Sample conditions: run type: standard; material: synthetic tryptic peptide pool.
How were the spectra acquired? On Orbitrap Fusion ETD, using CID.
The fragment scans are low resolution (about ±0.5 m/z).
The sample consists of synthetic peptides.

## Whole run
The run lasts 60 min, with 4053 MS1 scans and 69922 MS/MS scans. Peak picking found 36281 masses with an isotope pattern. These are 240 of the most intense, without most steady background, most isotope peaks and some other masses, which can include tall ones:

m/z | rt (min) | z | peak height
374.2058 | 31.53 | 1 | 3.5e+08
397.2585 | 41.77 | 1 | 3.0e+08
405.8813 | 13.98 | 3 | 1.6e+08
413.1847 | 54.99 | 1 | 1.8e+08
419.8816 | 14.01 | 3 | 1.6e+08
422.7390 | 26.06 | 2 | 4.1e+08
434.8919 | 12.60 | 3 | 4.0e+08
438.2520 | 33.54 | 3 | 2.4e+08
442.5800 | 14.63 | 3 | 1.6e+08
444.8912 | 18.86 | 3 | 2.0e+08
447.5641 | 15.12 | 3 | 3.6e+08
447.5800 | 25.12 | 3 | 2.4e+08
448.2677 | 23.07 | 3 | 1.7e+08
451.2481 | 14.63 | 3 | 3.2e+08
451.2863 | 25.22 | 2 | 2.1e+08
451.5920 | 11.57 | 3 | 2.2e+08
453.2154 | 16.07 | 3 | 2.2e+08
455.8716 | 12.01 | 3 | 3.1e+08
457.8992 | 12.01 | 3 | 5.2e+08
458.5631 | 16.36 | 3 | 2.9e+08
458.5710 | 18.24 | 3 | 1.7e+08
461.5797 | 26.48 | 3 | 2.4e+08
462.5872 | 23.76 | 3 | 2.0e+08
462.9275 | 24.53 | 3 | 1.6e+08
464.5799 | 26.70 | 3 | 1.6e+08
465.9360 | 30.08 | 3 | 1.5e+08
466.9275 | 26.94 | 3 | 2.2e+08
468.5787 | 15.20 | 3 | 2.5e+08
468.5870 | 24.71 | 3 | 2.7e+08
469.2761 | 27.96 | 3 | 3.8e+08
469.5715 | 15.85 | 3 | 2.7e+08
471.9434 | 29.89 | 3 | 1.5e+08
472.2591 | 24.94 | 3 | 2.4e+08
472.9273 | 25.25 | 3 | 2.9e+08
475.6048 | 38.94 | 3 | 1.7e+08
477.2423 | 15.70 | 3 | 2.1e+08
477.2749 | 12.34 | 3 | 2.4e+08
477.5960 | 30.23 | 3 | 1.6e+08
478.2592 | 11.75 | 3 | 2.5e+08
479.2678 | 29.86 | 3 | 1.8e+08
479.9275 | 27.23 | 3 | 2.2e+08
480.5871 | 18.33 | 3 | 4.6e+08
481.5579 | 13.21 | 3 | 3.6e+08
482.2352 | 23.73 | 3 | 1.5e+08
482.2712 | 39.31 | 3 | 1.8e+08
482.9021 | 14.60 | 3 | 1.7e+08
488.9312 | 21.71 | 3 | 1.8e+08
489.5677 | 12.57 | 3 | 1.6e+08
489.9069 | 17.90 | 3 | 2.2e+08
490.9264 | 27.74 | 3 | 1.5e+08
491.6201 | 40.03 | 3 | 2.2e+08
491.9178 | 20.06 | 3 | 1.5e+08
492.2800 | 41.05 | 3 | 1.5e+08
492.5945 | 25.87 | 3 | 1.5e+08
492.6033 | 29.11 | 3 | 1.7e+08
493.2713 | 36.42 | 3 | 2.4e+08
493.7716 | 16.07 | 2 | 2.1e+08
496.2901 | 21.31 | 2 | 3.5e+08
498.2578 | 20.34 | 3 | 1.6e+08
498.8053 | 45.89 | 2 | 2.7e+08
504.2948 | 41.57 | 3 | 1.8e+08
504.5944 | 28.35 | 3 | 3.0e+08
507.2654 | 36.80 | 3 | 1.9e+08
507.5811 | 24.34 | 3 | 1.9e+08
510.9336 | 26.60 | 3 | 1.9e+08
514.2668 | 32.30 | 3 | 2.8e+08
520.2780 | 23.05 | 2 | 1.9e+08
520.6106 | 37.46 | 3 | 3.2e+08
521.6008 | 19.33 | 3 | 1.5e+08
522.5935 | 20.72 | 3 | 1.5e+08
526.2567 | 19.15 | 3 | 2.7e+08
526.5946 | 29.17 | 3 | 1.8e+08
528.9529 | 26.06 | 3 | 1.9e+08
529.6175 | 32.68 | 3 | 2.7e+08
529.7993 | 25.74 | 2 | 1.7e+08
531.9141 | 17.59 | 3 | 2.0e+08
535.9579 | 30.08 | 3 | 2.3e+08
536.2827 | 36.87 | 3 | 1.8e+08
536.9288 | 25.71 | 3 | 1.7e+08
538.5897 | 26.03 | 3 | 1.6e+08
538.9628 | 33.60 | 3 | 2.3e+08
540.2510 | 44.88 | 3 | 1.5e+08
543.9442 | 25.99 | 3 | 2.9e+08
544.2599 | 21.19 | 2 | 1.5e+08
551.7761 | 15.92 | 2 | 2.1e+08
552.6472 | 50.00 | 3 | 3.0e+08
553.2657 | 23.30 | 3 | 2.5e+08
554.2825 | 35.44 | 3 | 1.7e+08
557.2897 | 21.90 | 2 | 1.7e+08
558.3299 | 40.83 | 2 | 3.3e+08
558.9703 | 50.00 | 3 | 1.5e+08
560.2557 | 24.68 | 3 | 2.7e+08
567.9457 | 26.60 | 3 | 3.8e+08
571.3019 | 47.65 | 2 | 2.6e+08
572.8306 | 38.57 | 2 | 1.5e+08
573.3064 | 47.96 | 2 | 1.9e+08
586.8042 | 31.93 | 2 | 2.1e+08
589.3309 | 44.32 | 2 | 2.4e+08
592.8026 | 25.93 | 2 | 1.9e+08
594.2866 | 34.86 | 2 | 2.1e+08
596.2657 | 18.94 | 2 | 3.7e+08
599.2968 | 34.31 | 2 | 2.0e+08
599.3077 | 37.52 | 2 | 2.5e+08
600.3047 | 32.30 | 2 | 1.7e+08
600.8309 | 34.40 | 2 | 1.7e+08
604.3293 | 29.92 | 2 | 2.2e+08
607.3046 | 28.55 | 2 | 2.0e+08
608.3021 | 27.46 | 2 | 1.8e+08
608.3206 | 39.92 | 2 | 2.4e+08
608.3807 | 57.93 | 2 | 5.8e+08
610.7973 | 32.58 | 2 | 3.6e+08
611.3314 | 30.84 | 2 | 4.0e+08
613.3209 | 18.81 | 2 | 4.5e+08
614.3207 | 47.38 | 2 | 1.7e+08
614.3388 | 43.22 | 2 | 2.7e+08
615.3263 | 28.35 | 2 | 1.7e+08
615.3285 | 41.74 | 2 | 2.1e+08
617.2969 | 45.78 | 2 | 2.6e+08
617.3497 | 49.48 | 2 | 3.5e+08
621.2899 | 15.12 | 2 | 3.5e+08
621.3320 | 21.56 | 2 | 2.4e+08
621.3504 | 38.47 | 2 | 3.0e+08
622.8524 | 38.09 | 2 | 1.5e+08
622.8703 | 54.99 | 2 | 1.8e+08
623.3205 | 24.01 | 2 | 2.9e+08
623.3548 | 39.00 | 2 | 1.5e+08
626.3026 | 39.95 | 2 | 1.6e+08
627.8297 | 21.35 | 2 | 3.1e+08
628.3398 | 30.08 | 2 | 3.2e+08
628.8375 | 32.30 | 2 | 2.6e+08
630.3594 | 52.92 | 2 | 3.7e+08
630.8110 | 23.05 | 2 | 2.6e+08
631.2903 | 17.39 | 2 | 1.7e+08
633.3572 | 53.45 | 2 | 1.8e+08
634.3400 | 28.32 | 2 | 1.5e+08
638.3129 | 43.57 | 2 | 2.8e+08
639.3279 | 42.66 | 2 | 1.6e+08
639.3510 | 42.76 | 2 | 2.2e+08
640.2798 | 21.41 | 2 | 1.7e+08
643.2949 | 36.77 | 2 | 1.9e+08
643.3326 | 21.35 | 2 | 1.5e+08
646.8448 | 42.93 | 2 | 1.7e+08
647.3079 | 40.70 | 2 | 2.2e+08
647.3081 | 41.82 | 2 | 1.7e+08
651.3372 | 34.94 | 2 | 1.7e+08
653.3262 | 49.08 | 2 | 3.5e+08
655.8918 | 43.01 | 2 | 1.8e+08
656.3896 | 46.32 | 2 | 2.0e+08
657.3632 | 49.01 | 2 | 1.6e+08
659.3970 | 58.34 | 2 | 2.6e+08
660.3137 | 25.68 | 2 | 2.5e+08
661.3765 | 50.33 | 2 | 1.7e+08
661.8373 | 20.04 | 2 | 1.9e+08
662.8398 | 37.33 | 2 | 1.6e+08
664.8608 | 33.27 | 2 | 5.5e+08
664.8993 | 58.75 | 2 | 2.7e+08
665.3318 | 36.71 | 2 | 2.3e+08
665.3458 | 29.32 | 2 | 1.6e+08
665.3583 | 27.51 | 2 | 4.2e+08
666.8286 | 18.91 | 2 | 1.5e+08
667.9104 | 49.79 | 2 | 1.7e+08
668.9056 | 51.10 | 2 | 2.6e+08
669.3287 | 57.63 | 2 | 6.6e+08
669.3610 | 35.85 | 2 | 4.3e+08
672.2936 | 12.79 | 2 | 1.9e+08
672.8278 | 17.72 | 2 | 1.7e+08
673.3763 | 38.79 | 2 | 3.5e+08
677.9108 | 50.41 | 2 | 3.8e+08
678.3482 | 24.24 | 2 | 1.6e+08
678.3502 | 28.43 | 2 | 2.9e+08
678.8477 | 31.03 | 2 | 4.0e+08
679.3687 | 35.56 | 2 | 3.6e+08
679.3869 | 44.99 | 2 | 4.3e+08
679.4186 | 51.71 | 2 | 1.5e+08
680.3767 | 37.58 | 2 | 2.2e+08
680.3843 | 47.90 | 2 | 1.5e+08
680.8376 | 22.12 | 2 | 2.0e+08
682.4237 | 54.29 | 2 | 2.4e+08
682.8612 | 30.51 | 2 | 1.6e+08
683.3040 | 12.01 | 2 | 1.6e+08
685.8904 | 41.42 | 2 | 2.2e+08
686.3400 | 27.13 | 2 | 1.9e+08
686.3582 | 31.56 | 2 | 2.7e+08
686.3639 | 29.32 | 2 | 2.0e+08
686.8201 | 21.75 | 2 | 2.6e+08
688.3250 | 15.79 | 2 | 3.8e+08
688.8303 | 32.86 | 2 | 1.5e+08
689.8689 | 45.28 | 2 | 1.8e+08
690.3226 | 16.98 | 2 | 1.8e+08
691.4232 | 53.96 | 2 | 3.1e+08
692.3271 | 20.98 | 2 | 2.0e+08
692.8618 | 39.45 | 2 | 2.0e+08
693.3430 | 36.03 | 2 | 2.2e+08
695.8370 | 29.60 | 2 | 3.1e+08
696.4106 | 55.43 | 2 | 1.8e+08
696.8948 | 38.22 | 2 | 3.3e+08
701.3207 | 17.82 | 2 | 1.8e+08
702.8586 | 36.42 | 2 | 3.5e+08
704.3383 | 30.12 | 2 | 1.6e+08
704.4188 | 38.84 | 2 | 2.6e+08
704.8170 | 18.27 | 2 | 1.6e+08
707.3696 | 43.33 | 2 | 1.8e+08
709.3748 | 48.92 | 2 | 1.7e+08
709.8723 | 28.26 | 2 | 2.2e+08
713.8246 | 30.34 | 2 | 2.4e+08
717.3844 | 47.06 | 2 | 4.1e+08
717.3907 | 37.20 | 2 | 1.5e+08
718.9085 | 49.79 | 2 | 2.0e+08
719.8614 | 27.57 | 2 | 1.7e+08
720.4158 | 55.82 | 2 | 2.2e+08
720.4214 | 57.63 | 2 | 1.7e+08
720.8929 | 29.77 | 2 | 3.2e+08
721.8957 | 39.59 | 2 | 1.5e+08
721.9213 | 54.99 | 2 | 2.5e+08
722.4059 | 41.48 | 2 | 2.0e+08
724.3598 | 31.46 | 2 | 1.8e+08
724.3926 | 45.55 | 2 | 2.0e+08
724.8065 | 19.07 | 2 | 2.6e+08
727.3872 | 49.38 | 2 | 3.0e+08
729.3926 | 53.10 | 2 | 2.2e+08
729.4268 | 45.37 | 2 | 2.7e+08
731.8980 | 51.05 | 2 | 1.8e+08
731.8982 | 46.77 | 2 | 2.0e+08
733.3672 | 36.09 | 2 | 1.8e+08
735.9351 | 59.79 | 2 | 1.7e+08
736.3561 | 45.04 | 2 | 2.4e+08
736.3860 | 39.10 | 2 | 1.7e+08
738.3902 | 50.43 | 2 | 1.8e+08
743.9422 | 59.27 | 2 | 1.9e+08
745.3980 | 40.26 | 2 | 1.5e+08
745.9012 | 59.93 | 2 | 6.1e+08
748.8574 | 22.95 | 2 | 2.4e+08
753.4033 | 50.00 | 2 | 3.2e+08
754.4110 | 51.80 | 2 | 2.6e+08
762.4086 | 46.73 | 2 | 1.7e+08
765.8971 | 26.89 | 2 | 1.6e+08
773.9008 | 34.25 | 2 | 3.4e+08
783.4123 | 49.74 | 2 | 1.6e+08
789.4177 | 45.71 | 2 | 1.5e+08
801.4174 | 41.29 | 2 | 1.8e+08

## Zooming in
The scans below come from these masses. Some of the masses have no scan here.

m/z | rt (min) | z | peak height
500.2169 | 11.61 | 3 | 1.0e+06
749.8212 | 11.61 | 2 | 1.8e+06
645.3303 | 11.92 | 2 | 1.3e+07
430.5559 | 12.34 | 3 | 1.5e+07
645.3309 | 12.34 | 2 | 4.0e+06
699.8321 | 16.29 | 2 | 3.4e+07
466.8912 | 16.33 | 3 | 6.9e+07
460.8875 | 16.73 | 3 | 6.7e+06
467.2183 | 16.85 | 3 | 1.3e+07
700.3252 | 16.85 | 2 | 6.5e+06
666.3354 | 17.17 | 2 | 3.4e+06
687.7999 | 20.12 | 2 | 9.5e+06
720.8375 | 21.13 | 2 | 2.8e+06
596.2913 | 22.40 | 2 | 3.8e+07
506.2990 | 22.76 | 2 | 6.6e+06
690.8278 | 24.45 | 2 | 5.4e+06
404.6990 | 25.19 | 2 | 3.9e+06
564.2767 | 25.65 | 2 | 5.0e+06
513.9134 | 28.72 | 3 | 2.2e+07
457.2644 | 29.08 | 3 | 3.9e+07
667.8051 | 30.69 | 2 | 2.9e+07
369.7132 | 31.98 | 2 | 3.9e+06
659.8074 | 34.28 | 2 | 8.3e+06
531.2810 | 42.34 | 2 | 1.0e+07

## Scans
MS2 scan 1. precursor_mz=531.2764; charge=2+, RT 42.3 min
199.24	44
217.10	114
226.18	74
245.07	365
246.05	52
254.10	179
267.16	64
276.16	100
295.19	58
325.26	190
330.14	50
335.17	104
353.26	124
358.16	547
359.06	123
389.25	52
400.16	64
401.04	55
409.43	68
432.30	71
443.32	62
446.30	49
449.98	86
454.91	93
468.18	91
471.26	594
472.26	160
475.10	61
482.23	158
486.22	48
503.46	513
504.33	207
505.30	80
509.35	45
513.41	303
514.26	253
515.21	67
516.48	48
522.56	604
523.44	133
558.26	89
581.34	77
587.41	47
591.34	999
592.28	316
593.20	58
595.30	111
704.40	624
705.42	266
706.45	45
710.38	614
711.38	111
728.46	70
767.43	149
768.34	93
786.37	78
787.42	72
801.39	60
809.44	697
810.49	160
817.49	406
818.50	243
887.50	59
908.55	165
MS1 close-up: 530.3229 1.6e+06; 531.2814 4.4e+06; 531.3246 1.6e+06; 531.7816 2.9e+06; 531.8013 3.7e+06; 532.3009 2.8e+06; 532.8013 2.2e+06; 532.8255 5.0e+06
Plausible peptides:
* DELLSDLTR 90%
Fragment ions: 591.34 y5, 704.40 y6, 522.56 parent-18(2+), 471.26 b4, 358.16 b3, 817.49 y7, 245.07 b2, 592.28 y5+i, 705.42 y6+i, 818.50 y7+i, 504.33 y4, 472.26 b4+i, 359.06 b3+i, 217.10 a2, 276.16 y2, 558.26 b5, 505.30 y4+i, 786.37 b7, 409.43 y7(2+), 443.32 a4, 887.50 b8, 389.25 y3, 330.14 a3, 486.22 y4-18

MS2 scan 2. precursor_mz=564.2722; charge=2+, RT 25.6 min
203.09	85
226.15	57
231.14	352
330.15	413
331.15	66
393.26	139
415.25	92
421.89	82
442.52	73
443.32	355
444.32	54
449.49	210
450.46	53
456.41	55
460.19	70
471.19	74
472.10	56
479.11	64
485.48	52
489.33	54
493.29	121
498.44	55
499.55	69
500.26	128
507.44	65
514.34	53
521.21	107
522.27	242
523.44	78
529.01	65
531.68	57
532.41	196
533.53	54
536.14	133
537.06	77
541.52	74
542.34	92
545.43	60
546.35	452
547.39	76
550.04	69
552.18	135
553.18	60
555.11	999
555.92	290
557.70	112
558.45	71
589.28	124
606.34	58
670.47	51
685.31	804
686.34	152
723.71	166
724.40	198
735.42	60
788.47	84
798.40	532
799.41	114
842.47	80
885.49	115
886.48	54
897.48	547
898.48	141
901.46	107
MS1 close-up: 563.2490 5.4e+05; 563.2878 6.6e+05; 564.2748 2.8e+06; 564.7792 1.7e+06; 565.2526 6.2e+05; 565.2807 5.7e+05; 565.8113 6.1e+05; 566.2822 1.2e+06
Plausible peptides:
* TEVIYEAM[+15.9949]R 90%
Fragment ions: 555.11 parent-18(2+), 685.31 y5, 897.48 y7, 798.40 y6, 330.15 b3, 443.32 b4, 231.14 b2, 522.27 y4, 449.49 y7(2+), 686.34 y5+i, 898.48 y7+i, 393.26 y3, 799.41 y6+i, 415.25 a4, 203.09 a2, 788.47 b7-18, 523.44 y4+i, 735.42 b6, 606.34 b5, 444.32 b4+i

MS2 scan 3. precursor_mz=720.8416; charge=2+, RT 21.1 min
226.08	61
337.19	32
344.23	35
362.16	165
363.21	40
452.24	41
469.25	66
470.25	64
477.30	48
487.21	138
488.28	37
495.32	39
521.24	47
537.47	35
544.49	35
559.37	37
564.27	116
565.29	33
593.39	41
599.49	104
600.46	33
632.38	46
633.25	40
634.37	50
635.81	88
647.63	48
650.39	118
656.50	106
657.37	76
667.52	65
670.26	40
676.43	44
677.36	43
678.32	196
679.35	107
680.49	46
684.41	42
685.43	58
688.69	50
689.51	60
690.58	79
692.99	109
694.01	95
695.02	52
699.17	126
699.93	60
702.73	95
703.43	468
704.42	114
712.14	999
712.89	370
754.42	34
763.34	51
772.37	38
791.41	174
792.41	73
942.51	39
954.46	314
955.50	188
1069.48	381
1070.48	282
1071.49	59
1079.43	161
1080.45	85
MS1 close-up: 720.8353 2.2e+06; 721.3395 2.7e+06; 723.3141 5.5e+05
Plausible peptides:
* [+42.0106]-SNKDYLNSDGSAK 85%
Fragment ions: 712.14 parent-18(2+), 1069.48 y10, 954.46 y9, 1070.48 y10+i, 678.32 y7, 955.50 y9+i, 791.41 y8, 362.16 y4, 1079.43 b9, 487.21 b4, 650.39 b5, 564.27 y6, 679.35 y7+i, 656.50 y12(2+), 599.49 y11(2+), 1080.45 b9+i, 792.41 y8+i, 469.25 b4-18, 226.08 b2-18, 763.34 b6, 477.30 y5, 632.38 b5-18, 363.21 y4+i, 488.28 b4+i, 565.29 y6+i

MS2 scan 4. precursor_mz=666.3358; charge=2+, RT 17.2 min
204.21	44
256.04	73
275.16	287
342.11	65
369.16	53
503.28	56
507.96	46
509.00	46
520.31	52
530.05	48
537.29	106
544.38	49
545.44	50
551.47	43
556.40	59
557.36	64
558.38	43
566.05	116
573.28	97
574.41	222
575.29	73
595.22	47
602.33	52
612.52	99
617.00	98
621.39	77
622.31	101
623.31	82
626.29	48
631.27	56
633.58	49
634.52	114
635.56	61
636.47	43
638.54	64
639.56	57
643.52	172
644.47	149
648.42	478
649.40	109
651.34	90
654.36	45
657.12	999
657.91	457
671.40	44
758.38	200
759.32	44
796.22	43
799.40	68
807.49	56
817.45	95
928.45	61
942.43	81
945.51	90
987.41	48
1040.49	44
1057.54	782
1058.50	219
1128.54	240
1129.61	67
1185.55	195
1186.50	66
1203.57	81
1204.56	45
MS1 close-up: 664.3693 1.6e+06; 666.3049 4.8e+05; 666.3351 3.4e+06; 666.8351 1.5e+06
Plausible peptides:
* [+42.0106]-GSSLQRSPSDAGK 85%
Fragment ions: 657.12 parent-18(2+), 1057.54 b10, 275.16 y3, 1128.54 b11, 574.41 y6, 758.38 b7, 1185.55 b12, 617.00 y12(2+), 573.28 y11(2+), 817.45 y8, 945.51 y9, 942.43 b9, 256.04 b3-18, 575.29 y6+i, 799.40 y8-18, 1129.61 b11+i, 1186.50 b12+i, 557.36 y6-17, 928.45 y9-17, 369.16 b4-18, 654.36 b6-17, 759.32 b7+i, 204.21 y2, 671.40 b6

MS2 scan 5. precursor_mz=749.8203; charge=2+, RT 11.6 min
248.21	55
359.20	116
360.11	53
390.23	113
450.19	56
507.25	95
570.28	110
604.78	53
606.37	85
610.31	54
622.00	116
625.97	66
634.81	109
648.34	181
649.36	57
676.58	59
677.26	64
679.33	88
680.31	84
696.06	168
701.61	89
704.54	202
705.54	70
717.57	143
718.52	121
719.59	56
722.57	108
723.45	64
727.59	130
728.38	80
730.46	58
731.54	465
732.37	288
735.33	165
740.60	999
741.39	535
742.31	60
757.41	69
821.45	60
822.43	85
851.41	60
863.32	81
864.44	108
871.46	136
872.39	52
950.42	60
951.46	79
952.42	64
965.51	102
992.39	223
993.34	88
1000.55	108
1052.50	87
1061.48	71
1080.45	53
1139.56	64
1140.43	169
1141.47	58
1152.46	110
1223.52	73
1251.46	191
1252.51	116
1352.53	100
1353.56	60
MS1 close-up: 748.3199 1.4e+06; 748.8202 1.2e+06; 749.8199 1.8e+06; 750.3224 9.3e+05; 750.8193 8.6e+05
Plausible peptides:
* RSDC[+57.0215]ESQEC[+57.0215]VTK 99%
Fragment ions: 740.60 parent-18(2+), 992.39 b8, 1251.46 b10, 648.34 b5, 1140.43 y9, 735.33 b6, 359.20 b3, 1252.51 b10+i, 1152.46 b9, 1352.53 b11, 507.25 y4, 993.34 b8+i, 863.32 b7, 1223.52 a10, 851.41 y7, 1353.56 b11+i, 1141.47 y9+i, 649.36 b5+i, 248.21 y2

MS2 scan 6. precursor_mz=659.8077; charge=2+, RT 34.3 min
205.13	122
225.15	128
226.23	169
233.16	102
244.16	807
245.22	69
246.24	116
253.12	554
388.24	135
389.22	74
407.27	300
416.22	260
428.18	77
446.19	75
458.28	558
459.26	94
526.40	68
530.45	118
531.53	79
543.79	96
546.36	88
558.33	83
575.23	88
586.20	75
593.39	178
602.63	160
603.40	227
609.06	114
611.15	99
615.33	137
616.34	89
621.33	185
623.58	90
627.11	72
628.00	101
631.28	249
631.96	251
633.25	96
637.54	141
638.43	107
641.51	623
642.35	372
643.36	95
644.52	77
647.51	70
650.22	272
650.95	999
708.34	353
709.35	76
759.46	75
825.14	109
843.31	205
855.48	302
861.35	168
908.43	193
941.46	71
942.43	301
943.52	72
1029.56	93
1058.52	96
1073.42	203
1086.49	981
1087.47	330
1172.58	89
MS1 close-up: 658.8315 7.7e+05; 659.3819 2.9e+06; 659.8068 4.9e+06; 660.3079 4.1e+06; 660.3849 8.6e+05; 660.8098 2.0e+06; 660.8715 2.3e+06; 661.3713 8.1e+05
Plausible peptides:
* TMGSSFSYPDVK 99%
Fragment ions: 650.95 parent-18(2+), 1086.49 y10, 458.28 y4, 708.34 y6, 1087.47 y10+i, 855.48 y7, 942.43 y8, 603.40 y5-18, 843.31 b8-18, 1073.42 b10, 621.33 y5, 861.35 b8, 205.13 a2, 246.24 y2, 233.16 b2, 611.15 b6, 543.79 y10(2+), 459.26 y4+i, 1029.56 y9, 1172.58 b11, 428.18 y7(2+), 709.35 y6+i, 446.19 b5-18, 943.52 y8+i, 941.46 b9-17

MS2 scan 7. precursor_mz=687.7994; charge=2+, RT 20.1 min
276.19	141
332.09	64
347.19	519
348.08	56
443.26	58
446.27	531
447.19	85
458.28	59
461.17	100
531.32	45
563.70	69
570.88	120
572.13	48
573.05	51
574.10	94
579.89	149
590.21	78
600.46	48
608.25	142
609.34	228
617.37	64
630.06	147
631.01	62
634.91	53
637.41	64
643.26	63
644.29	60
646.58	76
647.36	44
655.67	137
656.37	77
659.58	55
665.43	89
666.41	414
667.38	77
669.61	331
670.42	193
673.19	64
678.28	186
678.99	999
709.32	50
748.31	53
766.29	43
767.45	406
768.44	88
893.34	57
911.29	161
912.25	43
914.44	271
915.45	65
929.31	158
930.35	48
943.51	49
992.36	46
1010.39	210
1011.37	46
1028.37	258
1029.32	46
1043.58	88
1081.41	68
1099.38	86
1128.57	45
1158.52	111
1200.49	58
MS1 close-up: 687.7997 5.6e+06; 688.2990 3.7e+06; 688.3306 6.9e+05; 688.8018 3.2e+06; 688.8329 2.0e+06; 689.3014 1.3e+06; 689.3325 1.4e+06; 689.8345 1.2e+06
Plausible peptides:
* TDDEM[+15.9949]TGYVATR 99%
Fragment ions: 678.99 parent-18(2+), 446.27 y4, 347.19 y3, 666.41 y6, 767.45 y7, 914.44 y8, 1028.37 b9, 609.34 y5, 1010.39 b9-18, 911.29 b8-18, 929.31 b8, 579.89 y10(2+), 608.25 b5, 276.19 y2, 570.88 y10-18(2+), 1158.52 y10, 461.17 b4, 768.44 y7+i, 1043.58 y9, 1099.38 b10, 447.19 y4+i, 590.21 b5-18, 667.38 y6+i, 1081.41 b10-18, 915.45 y8+i, 332.09 b3, 637.41 y11(2+), 443.26 b4-18, 1200.49 b11, 748.31 b7-18, 709.32 b6, 930.35 b8+i, 1029.32 b9+i, 1011.37 b9-18+i, 766.29 b7, 912.25 b8-18+i

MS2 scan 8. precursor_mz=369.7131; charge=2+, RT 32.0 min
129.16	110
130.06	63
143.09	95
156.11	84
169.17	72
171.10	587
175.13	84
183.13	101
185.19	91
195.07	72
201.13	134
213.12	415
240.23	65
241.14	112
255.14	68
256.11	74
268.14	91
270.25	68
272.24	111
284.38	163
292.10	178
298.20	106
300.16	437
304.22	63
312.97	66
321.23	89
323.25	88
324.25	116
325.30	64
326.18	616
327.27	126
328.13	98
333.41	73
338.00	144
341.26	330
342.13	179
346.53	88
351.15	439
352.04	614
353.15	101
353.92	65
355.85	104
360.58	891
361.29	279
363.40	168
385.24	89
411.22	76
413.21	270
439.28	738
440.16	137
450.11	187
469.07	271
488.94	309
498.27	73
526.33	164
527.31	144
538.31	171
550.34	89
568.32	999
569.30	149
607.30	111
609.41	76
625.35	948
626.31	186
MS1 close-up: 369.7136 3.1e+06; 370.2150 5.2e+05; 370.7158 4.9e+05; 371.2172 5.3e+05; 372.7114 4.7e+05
Plausible peptides:
* LGELLGH 99%
Fragment ions: 568.32 y5, 625.35 y6, 360.58 parent-18(2+), 439.28 y4, 326.18 y3, 171.10 b2, 300.16 b3, 213.12 y2, 413.21 b4, 626.31 y6+i, 526.33 b5, 569.30 y5+i, 440.16 y4+i, 272.24 a3, 607.30 y6-18, 143.09 a2, 550.34 y5-18, 156.11 y1, 498.27 a5, 195.07 y2-18, 304.22 y6-18(2+)

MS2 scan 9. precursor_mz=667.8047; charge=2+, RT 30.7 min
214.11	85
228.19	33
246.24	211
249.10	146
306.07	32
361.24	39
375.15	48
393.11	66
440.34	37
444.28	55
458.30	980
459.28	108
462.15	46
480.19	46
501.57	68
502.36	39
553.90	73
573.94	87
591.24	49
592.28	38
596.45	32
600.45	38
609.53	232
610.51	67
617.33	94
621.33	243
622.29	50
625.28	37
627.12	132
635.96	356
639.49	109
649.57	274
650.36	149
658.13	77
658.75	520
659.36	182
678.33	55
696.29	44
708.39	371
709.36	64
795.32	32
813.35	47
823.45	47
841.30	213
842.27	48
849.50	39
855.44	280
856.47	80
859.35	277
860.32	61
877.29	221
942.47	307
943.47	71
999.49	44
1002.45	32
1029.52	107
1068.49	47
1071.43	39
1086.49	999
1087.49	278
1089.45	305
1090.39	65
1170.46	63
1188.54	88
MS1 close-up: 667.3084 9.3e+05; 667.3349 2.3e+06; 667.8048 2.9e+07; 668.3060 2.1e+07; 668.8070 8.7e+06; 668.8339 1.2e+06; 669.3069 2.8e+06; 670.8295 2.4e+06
Against scan 6, this peptide measures about 15.99 Da heavier. Shared peaks include scan 6's y2, y4, y5, y6, y7, y8, y9 and y10. Shifted by that mass: that scan's b2 to 249.10, b6 to 627.12, b8 to 877.29, b10 to 1089.45, b11 to 1188.54.
Plausible peptides:
* TM[+15.9949]GSSFSYPDVK 99%
Fragment ions: 1086.49 y10, 458.30 y4, 658.75 parent-18(2+), 708.39 y6, 942.47 y8, 1089.45 b10, 855.44 y7, 1087.49 y10+i, 859.35 b8-18, 621.33 y5, 877.29 b8, 246.24 y2, 249.10 b2, 627.12 b6, 459.28 y4+i, 1029.52 y9, 617.33 y11(2+), 1188.54 b11, 856.47 y7+i, 943.47 y8+i, 393.11 b4, 1090.39 b10+i, 709.36 y6+i, 1170.46 b11-18, 860.32 b8-18+i, 622.29 y5+i, 375.15 b4-18, 1068.49 y10-18, 480.19 b5, 462.15 b5-18, 696.29 b7-18, 1071.43 b10-18, 361.24 y3, 440.34 y4-18, 228.19 y2-18, 306.07 b3

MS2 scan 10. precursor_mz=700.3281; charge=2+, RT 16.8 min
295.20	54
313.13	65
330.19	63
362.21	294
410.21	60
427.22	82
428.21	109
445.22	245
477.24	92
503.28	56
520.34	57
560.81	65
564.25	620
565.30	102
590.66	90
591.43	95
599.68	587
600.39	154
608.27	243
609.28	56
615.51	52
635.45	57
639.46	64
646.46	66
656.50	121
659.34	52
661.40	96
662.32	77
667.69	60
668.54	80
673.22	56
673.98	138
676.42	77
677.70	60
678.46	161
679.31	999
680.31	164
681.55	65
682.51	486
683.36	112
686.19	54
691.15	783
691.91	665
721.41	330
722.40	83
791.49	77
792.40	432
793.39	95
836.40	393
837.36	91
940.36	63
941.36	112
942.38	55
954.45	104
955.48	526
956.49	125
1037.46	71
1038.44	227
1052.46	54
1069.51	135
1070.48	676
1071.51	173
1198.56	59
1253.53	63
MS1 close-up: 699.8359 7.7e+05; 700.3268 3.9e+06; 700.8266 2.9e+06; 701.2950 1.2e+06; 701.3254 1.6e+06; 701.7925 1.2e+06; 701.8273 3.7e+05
Against scan 3, the neutral mass is about 41.03 Da lighter. Shared peaks include that scan's y4, y5, y6 and y11(2+). Moved by the same mass: scan 3's b9 to 1038.44.
Plausible peptides:
* SNKDYLN[+0.9840]SDGSAK 99%
Fragment ions: 679.31 y7, 691.15 parent-18(2+), 1070.48 y10, 564.25 y6, 599.68 y11(2+), 955.48 y9, 792.40 y8, 836.40 b7, 721.41 b6, 362.21 y4, 445.22 b4, 608.27 b5, 1038.44 b9, 1071.51 y10+i, 680.31 y7+i, 956.49 y9+i, 428.21 b4-17, 565.30 y6+i, 793.39 y8+i, 477.24 y5, 837.36 b7+i, 722.40 b6+i, 427.22 b4-18, 313.13 b3-17, 1253.53 b12, 330.19 b3, 1198.56 y11, 609.28 b5+i, 1052.46 y10-18

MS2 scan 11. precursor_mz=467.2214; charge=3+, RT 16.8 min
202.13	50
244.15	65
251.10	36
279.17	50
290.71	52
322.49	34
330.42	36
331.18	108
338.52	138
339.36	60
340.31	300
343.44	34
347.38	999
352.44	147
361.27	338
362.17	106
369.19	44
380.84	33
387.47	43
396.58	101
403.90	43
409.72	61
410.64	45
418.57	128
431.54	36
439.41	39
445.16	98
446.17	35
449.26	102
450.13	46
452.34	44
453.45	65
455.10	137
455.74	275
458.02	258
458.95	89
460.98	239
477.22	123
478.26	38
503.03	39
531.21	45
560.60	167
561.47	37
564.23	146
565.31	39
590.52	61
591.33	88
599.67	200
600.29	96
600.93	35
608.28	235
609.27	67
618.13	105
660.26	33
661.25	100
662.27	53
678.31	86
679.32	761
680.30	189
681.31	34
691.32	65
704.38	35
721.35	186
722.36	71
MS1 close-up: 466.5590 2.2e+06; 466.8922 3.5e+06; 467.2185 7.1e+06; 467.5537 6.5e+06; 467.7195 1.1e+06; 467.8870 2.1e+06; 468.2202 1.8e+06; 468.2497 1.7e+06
Same neutral mass as scan 10, in a different charge state and at about the same time. Recurring here: scan 10's b4, b5, b6, y4, y5, y6, y7 and y11(2+).
Plausible peptides:
* SNKDYLN[+0.9840]SDGSAK 95%
Fragment ions: 679.32 y7, 361.27 b6(2+), 340.31 y7(2+), 608.28 b5, 599.67 y11(2+), 680.30 y7+i, 721.35 b6, 564.23 y6, 477.22 y5, 331.18 y7-18(2+), 362.17 y4, 396.58 y8(2+), 661.25 y7-18, 445.16 b4, 722.36 b6+i, 609.27 b5+i, 202.13 b2, 565.31 y6+i, 446.17 b4+i

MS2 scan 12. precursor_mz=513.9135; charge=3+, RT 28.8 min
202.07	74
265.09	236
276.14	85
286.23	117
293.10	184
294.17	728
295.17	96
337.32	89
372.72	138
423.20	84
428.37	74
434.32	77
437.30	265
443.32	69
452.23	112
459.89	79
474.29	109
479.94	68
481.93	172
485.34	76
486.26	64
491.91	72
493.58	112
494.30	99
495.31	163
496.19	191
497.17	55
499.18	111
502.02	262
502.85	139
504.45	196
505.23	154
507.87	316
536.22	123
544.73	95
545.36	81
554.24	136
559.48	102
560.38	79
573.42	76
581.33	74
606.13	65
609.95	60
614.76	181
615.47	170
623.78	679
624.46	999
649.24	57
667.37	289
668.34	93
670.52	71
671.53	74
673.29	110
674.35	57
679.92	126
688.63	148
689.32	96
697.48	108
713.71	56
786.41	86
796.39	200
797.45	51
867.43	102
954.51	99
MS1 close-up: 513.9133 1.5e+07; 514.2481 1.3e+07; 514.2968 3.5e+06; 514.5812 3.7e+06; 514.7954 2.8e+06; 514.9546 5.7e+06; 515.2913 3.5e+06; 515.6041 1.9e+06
Plausible peptides:
* YEKDHAELMEFK 99%
Fragment ions: 624.46 y10(2+), 294.17 y2, 623.78 b10(2+), 507.87 parent-18(3+), 667.37 y5, 437.30 b7(2+), 265.09 a2, 796.39 y6, 293.10 b2, 614.76 b10-18(2+), 372.72 b6(2+), 554.24 y4, 679.92 y11-18(2+), 536.22 b4, 673.29 b5, 697.48 b11(2+), 867.43 y7, 559.48 b9(2+), 668.34 y5+i, 337.32 b5(2+), 276.14 y2-18, 423.20 y3, 434.32 y7(2+), 428.37 b7-18(2+), 649.24 y5-18, 674.35 b5+i, 797.45 y6+i

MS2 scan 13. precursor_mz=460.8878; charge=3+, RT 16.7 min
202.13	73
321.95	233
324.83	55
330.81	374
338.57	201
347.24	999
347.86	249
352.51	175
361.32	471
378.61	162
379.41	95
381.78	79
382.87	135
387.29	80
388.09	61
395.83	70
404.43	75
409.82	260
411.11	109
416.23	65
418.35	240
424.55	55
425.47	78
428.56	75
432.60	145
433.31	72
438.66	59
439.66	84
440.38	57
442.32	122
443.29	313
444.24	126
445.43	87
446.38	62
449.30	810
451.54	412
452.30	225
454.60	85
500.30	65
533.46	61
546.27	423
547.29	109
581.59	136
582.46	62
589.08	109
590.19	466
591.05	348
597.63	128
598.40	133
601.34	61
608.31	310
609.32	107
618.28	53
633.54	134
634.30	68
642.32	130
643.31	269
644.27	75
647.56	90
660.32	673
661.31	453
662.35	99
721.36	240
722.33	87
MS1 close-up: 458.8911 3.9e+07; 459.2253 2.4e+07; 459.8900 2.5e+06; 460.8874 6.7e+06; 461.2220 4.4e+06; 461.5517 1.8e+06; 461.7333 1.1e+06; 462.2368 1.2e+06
Plausible peptides:
* SNKDYLNSD[-18.0106]GSAK 40%
* SNKDYLNSDGS[-18.0106]AK 30%
* SNKDYLNS[-18.0106]DGSAK 15%
Localization is not certain.
Fragment ions (top candidate): 660.32 y7, 361.32 b6(2+), 590.19 y11(2+) or b5-18, 546.27 y6, 330.81 y7(2+), 608.31 b5, 721.36 b6, 418.35 b7(2+), 547.29 y6+i, 609.32 b5+i, 647.56 y12(2+), 722.33 b6+i, 387.29 y8(2+), 202.13 b2

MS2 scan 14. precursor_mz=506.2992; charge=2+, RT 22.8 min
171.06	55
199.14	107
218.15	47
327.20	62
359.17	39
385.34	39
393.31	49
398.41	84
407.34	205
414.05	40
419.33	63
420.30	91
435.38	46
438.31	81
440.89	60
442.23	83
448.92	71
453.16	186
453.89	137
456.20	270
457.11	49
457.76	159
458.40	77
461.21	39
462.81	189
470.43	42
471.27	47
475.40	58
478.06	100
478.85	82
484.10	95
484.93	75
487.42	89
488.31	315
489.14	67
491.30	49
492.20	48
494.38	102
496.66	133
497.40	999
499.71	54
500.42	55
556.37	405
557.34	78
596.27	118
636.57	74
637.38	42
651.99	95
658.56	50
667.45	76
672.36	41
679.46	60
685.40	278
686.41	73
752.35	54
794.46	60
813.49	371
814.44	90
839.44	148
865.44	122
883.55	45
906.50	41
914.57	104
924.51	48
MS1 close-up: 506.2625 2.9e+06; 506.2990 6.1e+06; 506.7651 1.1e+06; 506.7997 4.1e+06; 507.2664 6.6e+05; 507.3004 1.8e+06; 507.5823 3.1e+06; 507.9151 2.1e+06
Plausible peptides:
* PTKEPQIAK 99%
Fragment ions: 497.40 parent-18(2+), 556.37 y5, 813.49 y7, 685.40 y6, 456.20 b4, 407.34 y7(2+), 457.76 y8(2+), 865.44 b8, 199.14 b2, 914.57 y8, 814.44 y7+i, 442.23 y4-17, 438.31 b4-18, 557.34 y5+i, 667.45 y6-18, 686.41 y6+i, 327.20 b3, 794.46 b7, 171.06 a2, 457.11 b4+i, 218.15 y2

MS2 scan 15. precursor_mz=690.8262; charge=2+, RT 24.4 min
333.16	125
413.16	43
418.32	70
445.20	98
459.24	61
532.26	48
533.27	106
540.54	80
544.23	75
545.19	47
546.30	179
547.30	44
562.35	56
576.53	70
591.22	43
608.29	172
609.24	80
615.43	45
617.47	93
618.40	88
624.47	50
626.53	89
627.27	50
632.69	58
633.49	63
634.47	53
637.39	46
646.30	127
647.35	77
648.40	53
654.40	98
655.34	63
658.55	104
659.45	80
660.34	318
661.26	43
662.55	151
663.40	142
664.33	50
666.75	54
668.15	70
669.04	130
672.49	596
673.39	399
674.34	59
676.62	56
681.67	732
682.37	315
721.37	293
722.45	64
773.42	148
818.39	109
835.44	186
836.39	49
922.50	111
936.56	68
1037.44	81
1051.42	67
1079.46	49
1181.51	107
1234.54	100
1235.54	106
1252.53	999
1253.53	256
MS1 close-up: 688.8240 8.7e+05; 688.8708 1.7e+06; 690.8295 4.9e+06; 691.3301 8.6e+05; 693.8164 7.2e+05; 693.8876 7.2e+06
Plausible peptides: none found

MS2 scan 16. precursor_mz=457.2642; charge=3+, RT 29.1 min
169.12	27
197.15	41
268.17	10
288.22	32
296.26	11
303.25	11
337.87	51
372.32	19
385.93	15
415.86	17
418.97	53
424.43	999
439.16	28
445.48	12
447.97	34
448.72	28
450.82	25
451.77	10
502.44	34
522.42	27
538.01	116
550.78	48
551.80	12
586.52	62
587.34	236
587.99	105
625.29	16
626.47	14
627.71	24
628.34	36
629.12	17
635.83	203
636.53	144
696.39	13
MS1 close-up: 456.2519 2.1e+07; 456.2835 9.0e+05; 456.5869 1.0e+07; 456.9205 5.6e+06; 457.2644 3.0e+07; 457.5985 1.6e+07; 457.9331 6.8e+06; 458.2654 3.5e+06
Plausible peptides:
* VPVATVELEEKR 99%
Fragment ions: 424.43 y11(3+), 587.34 y10(2+), 635.83 y11(2+), 538.01 y9(2+), 337.87 y5(2+), 197.15 b2, 502.44 y8(2+), 169.12 a2

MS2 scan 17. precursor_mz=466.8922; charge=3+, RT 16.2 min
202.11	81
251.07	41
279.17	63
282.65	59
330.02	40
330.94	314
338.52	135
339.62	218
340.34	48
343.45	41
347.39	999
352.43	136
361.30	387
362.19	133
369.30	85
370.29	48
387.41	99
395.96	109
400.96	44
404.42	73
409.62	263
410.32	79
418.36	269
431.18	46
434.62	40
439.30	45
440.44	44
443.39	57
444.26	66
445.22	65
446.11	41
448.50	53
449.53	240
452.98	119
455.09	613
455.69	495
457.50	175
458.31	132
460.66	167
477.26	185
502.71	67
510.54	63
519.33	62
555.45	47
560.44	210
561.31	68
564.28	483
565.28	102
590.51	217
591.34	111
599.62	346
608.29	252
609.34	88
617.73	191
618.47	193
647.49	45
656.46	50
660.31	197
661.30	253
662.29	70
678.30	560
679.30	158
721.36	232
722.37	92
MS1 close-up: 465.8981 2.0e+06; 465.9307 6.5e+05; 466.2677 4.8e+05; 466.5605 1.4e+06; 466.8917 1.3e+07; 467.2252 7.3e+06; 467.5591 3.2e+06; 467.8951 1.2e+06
Compared with scan 10, the neutral mass is about 0.99 Da lighter. The peaks in common include that scan's b5, b6, y4, y5, y6 and y11(2+).
Plausible peptides:
* SNKDYLNSDGSAK 99%
Fragment ions: 678.30 y7, 564.28 y6, 361.30 b6(2+), 599.62 y11(2+), 418.36 b7(2+), 661.30 y7-17, 608.29 b5, 721.36 b6, 339.62 y7(2+), 660.31 y7-18, 477.26 y5, 679.30 y7+i, 362.19 y4, 565.28 y6+i, 722.37 b6+i, 609.34 b5+i, 202.11 b2, 662.29 y7-17+i, 519.33 b9(2+), 282.65 y6(2+), 656.46 y12(2+)

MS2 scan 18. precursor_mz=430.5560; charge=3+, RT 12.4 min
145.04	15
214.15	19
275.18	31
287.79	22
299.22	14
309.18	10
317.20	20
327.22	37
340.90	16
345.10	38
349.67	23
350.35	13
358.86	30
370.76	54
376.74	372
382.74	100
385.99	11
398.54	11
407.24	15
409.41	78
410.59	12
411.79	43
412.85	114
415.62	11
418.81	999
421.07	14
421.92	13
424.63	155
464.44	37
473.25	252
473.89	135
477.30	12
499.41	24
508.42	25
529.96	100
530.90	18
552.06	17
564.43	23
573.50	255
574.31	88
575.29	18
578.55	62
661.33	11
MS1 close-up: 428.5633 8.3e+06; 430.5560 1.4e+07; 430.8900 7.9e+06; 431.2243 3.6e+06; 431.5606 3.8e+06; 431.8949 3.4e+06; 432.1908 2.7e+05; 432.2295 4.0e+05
Plausible peptides:
* GSSLQRSPSDAGK 99%
Fragment ions: 376.74 y11-18(3+), 573.50 y11(2+), 473.25 b5 or y9(2+), 424.63 parent-18(3+), 529.96 y10(2+), 382.74 y11(3+), 409.41 y8(2+), 411.79 y12(3+), 345.10 b4, 327.22 b4-18, 464.44 y9-18(2+), 275.18 y3, 358.86 b7(2+), 508.42 b10(2+), 499.41 b10-18(2+), 349.67 b7-18(2+), 287.79 y6(2+)

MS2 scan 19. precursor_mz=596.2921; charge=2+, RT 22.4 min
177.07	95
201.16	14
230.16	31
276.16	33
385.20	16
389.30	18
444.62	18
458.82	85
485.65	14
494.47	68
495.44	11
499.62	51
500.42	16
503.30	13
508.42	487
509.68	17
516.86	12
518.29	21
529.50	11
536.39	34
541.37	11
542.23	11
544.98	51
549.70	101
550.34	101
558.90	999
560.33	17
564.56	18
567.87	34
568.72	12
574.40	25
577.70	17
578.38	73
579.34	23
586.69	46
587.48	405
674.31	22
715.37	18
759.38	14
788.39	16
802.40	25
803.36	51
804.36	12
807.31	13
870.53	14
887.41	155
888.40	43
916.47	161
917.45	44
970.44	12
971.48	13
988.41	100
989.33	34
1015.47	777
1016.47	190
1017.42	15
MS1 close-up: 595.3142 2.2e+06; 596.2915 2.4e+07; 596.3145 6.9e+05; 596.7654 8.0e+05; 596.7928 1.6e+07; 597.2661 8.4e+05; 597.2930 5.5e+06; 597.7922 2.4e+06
Plausible peptides:
* KQQC[+57.0215]EELVTG 99%
Fragment ions: 558.90 b9(2+), 1015.47 b8, 508.42 b8(2+), 587.48 parent-18(2+), 1016.47 b8+i, 916.47 b7, 177.07 y2, 458.82 b7(2+), 803.36 b6, 276.16 y3, 674.31 b5, 518.29 y5, 804.36 b6+i

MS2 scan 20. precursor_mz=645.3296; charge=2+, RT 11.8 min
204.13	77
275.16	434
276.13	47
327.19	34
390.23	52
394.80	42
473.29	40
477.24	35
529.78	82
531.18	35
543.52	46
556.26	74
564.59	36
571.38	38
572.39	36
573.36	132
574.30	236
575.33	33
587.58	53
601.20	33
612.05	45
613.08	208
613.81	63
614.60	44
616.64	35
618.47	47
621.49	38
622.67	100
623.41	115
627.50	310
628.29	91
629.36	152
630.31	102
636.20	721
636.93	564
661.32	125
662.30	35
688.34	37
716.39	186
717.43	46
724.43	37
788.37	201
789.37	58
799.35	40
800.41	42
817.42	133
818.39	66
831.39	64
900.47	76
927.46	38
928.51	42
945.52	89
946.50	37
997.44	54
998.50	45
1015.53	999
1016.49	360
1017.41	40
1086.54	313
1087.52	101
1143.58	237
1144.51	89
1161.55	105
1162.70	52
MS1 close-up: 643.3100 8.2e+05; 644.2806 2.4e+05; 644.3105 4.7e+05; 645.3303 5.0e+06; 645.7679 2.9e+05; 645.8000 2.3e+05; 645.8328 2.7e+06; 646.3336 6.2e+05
The same neutral mass as scan 18, in a different charge state. The peaks in common include scan 18's y3, y10(2+) and y11(2+).
Plausible peptides:
* GSSLQRSPSDAGK 99%
Fragment ions: 1015.53 b10, 636.20 parent-18(2+), 275.16 y3, 1016.49 b10+i, 1086.54 b11, 1143.58 b12, 574.30 y6, 716.39 b7, 629.36 b6, 817.42 y8, 573.36 y11(2+), 661.32 y7, 1087.52 b11+i, 945.52 y9, 1144.51 b12+i, 529.78 y10(2+), 900.47 b9, 556.26 y6-18, 818.39 y8+i, 997.44 b10-18, 390.23 y4, 717.43 b7+i, 928.51 y9-17, 800.41 y8-17, 473.29 b5, 799.35 y8-18, 927.46 y9-18, 946.50 y9+i, 662.30 y7+i, 477.24 y5, 327.19 b4-18, 575.33 y6+i

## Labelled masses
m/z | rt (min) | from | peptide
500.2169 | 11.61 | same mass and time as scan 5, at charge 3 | RSDC[+57.0215]ESQEC[+57.0215]VTK
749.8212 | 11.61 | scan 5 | RSDC[+57.0215]ESQEC[+57.0215]VTK
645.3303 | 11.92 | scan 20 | GSSLQRSPSDAGK
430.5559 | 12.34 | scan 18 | GSSLQRSPSDAGK
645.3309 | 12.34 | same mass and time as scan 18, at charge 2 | GSSLQRSPSDAGK
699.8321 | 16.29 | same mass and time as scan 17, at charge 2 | SNKDYLNSDGSAK
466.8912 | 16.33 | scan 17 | SNKDYLNSDGSAK
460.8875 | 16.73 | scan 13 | SNKDYLNSD[-18.0106]GSAK (site uncertain)
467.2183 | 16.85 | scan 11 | SNKDYLN[+0.9840]SDGSAK
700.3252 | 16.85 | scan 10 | SNKDYLN[+0.9840]SDGSAK
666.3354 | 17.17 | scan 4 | [+42.0106]-GSSLQRSPSDAGK
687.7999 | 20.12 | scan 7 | TDDEM[+15.9949]TGYVATR
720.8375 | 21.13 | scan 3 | [+42.0106]-SNKDYLNSDGSAK
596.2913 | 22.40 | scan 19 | KQQC[+57.0215]EELVTG
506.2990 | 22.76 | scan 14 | PTKEPQIAK
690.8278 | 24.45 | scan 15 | unknown
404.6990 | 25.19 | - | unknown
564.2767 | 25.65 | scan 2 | TEVIYEAM[+15.9949]R
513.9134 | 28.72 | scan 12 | YEKDHAELMEFK
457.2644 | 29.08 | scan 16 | VPVATVELEEKR
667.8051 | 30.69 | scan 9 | TM[+15.9949]GSSFSYPDVK
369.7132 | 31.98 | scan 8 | LGELLGH
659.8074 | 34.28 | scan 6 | TMGSSFSYPDVK
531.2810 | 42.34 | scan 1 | DELLSDLTR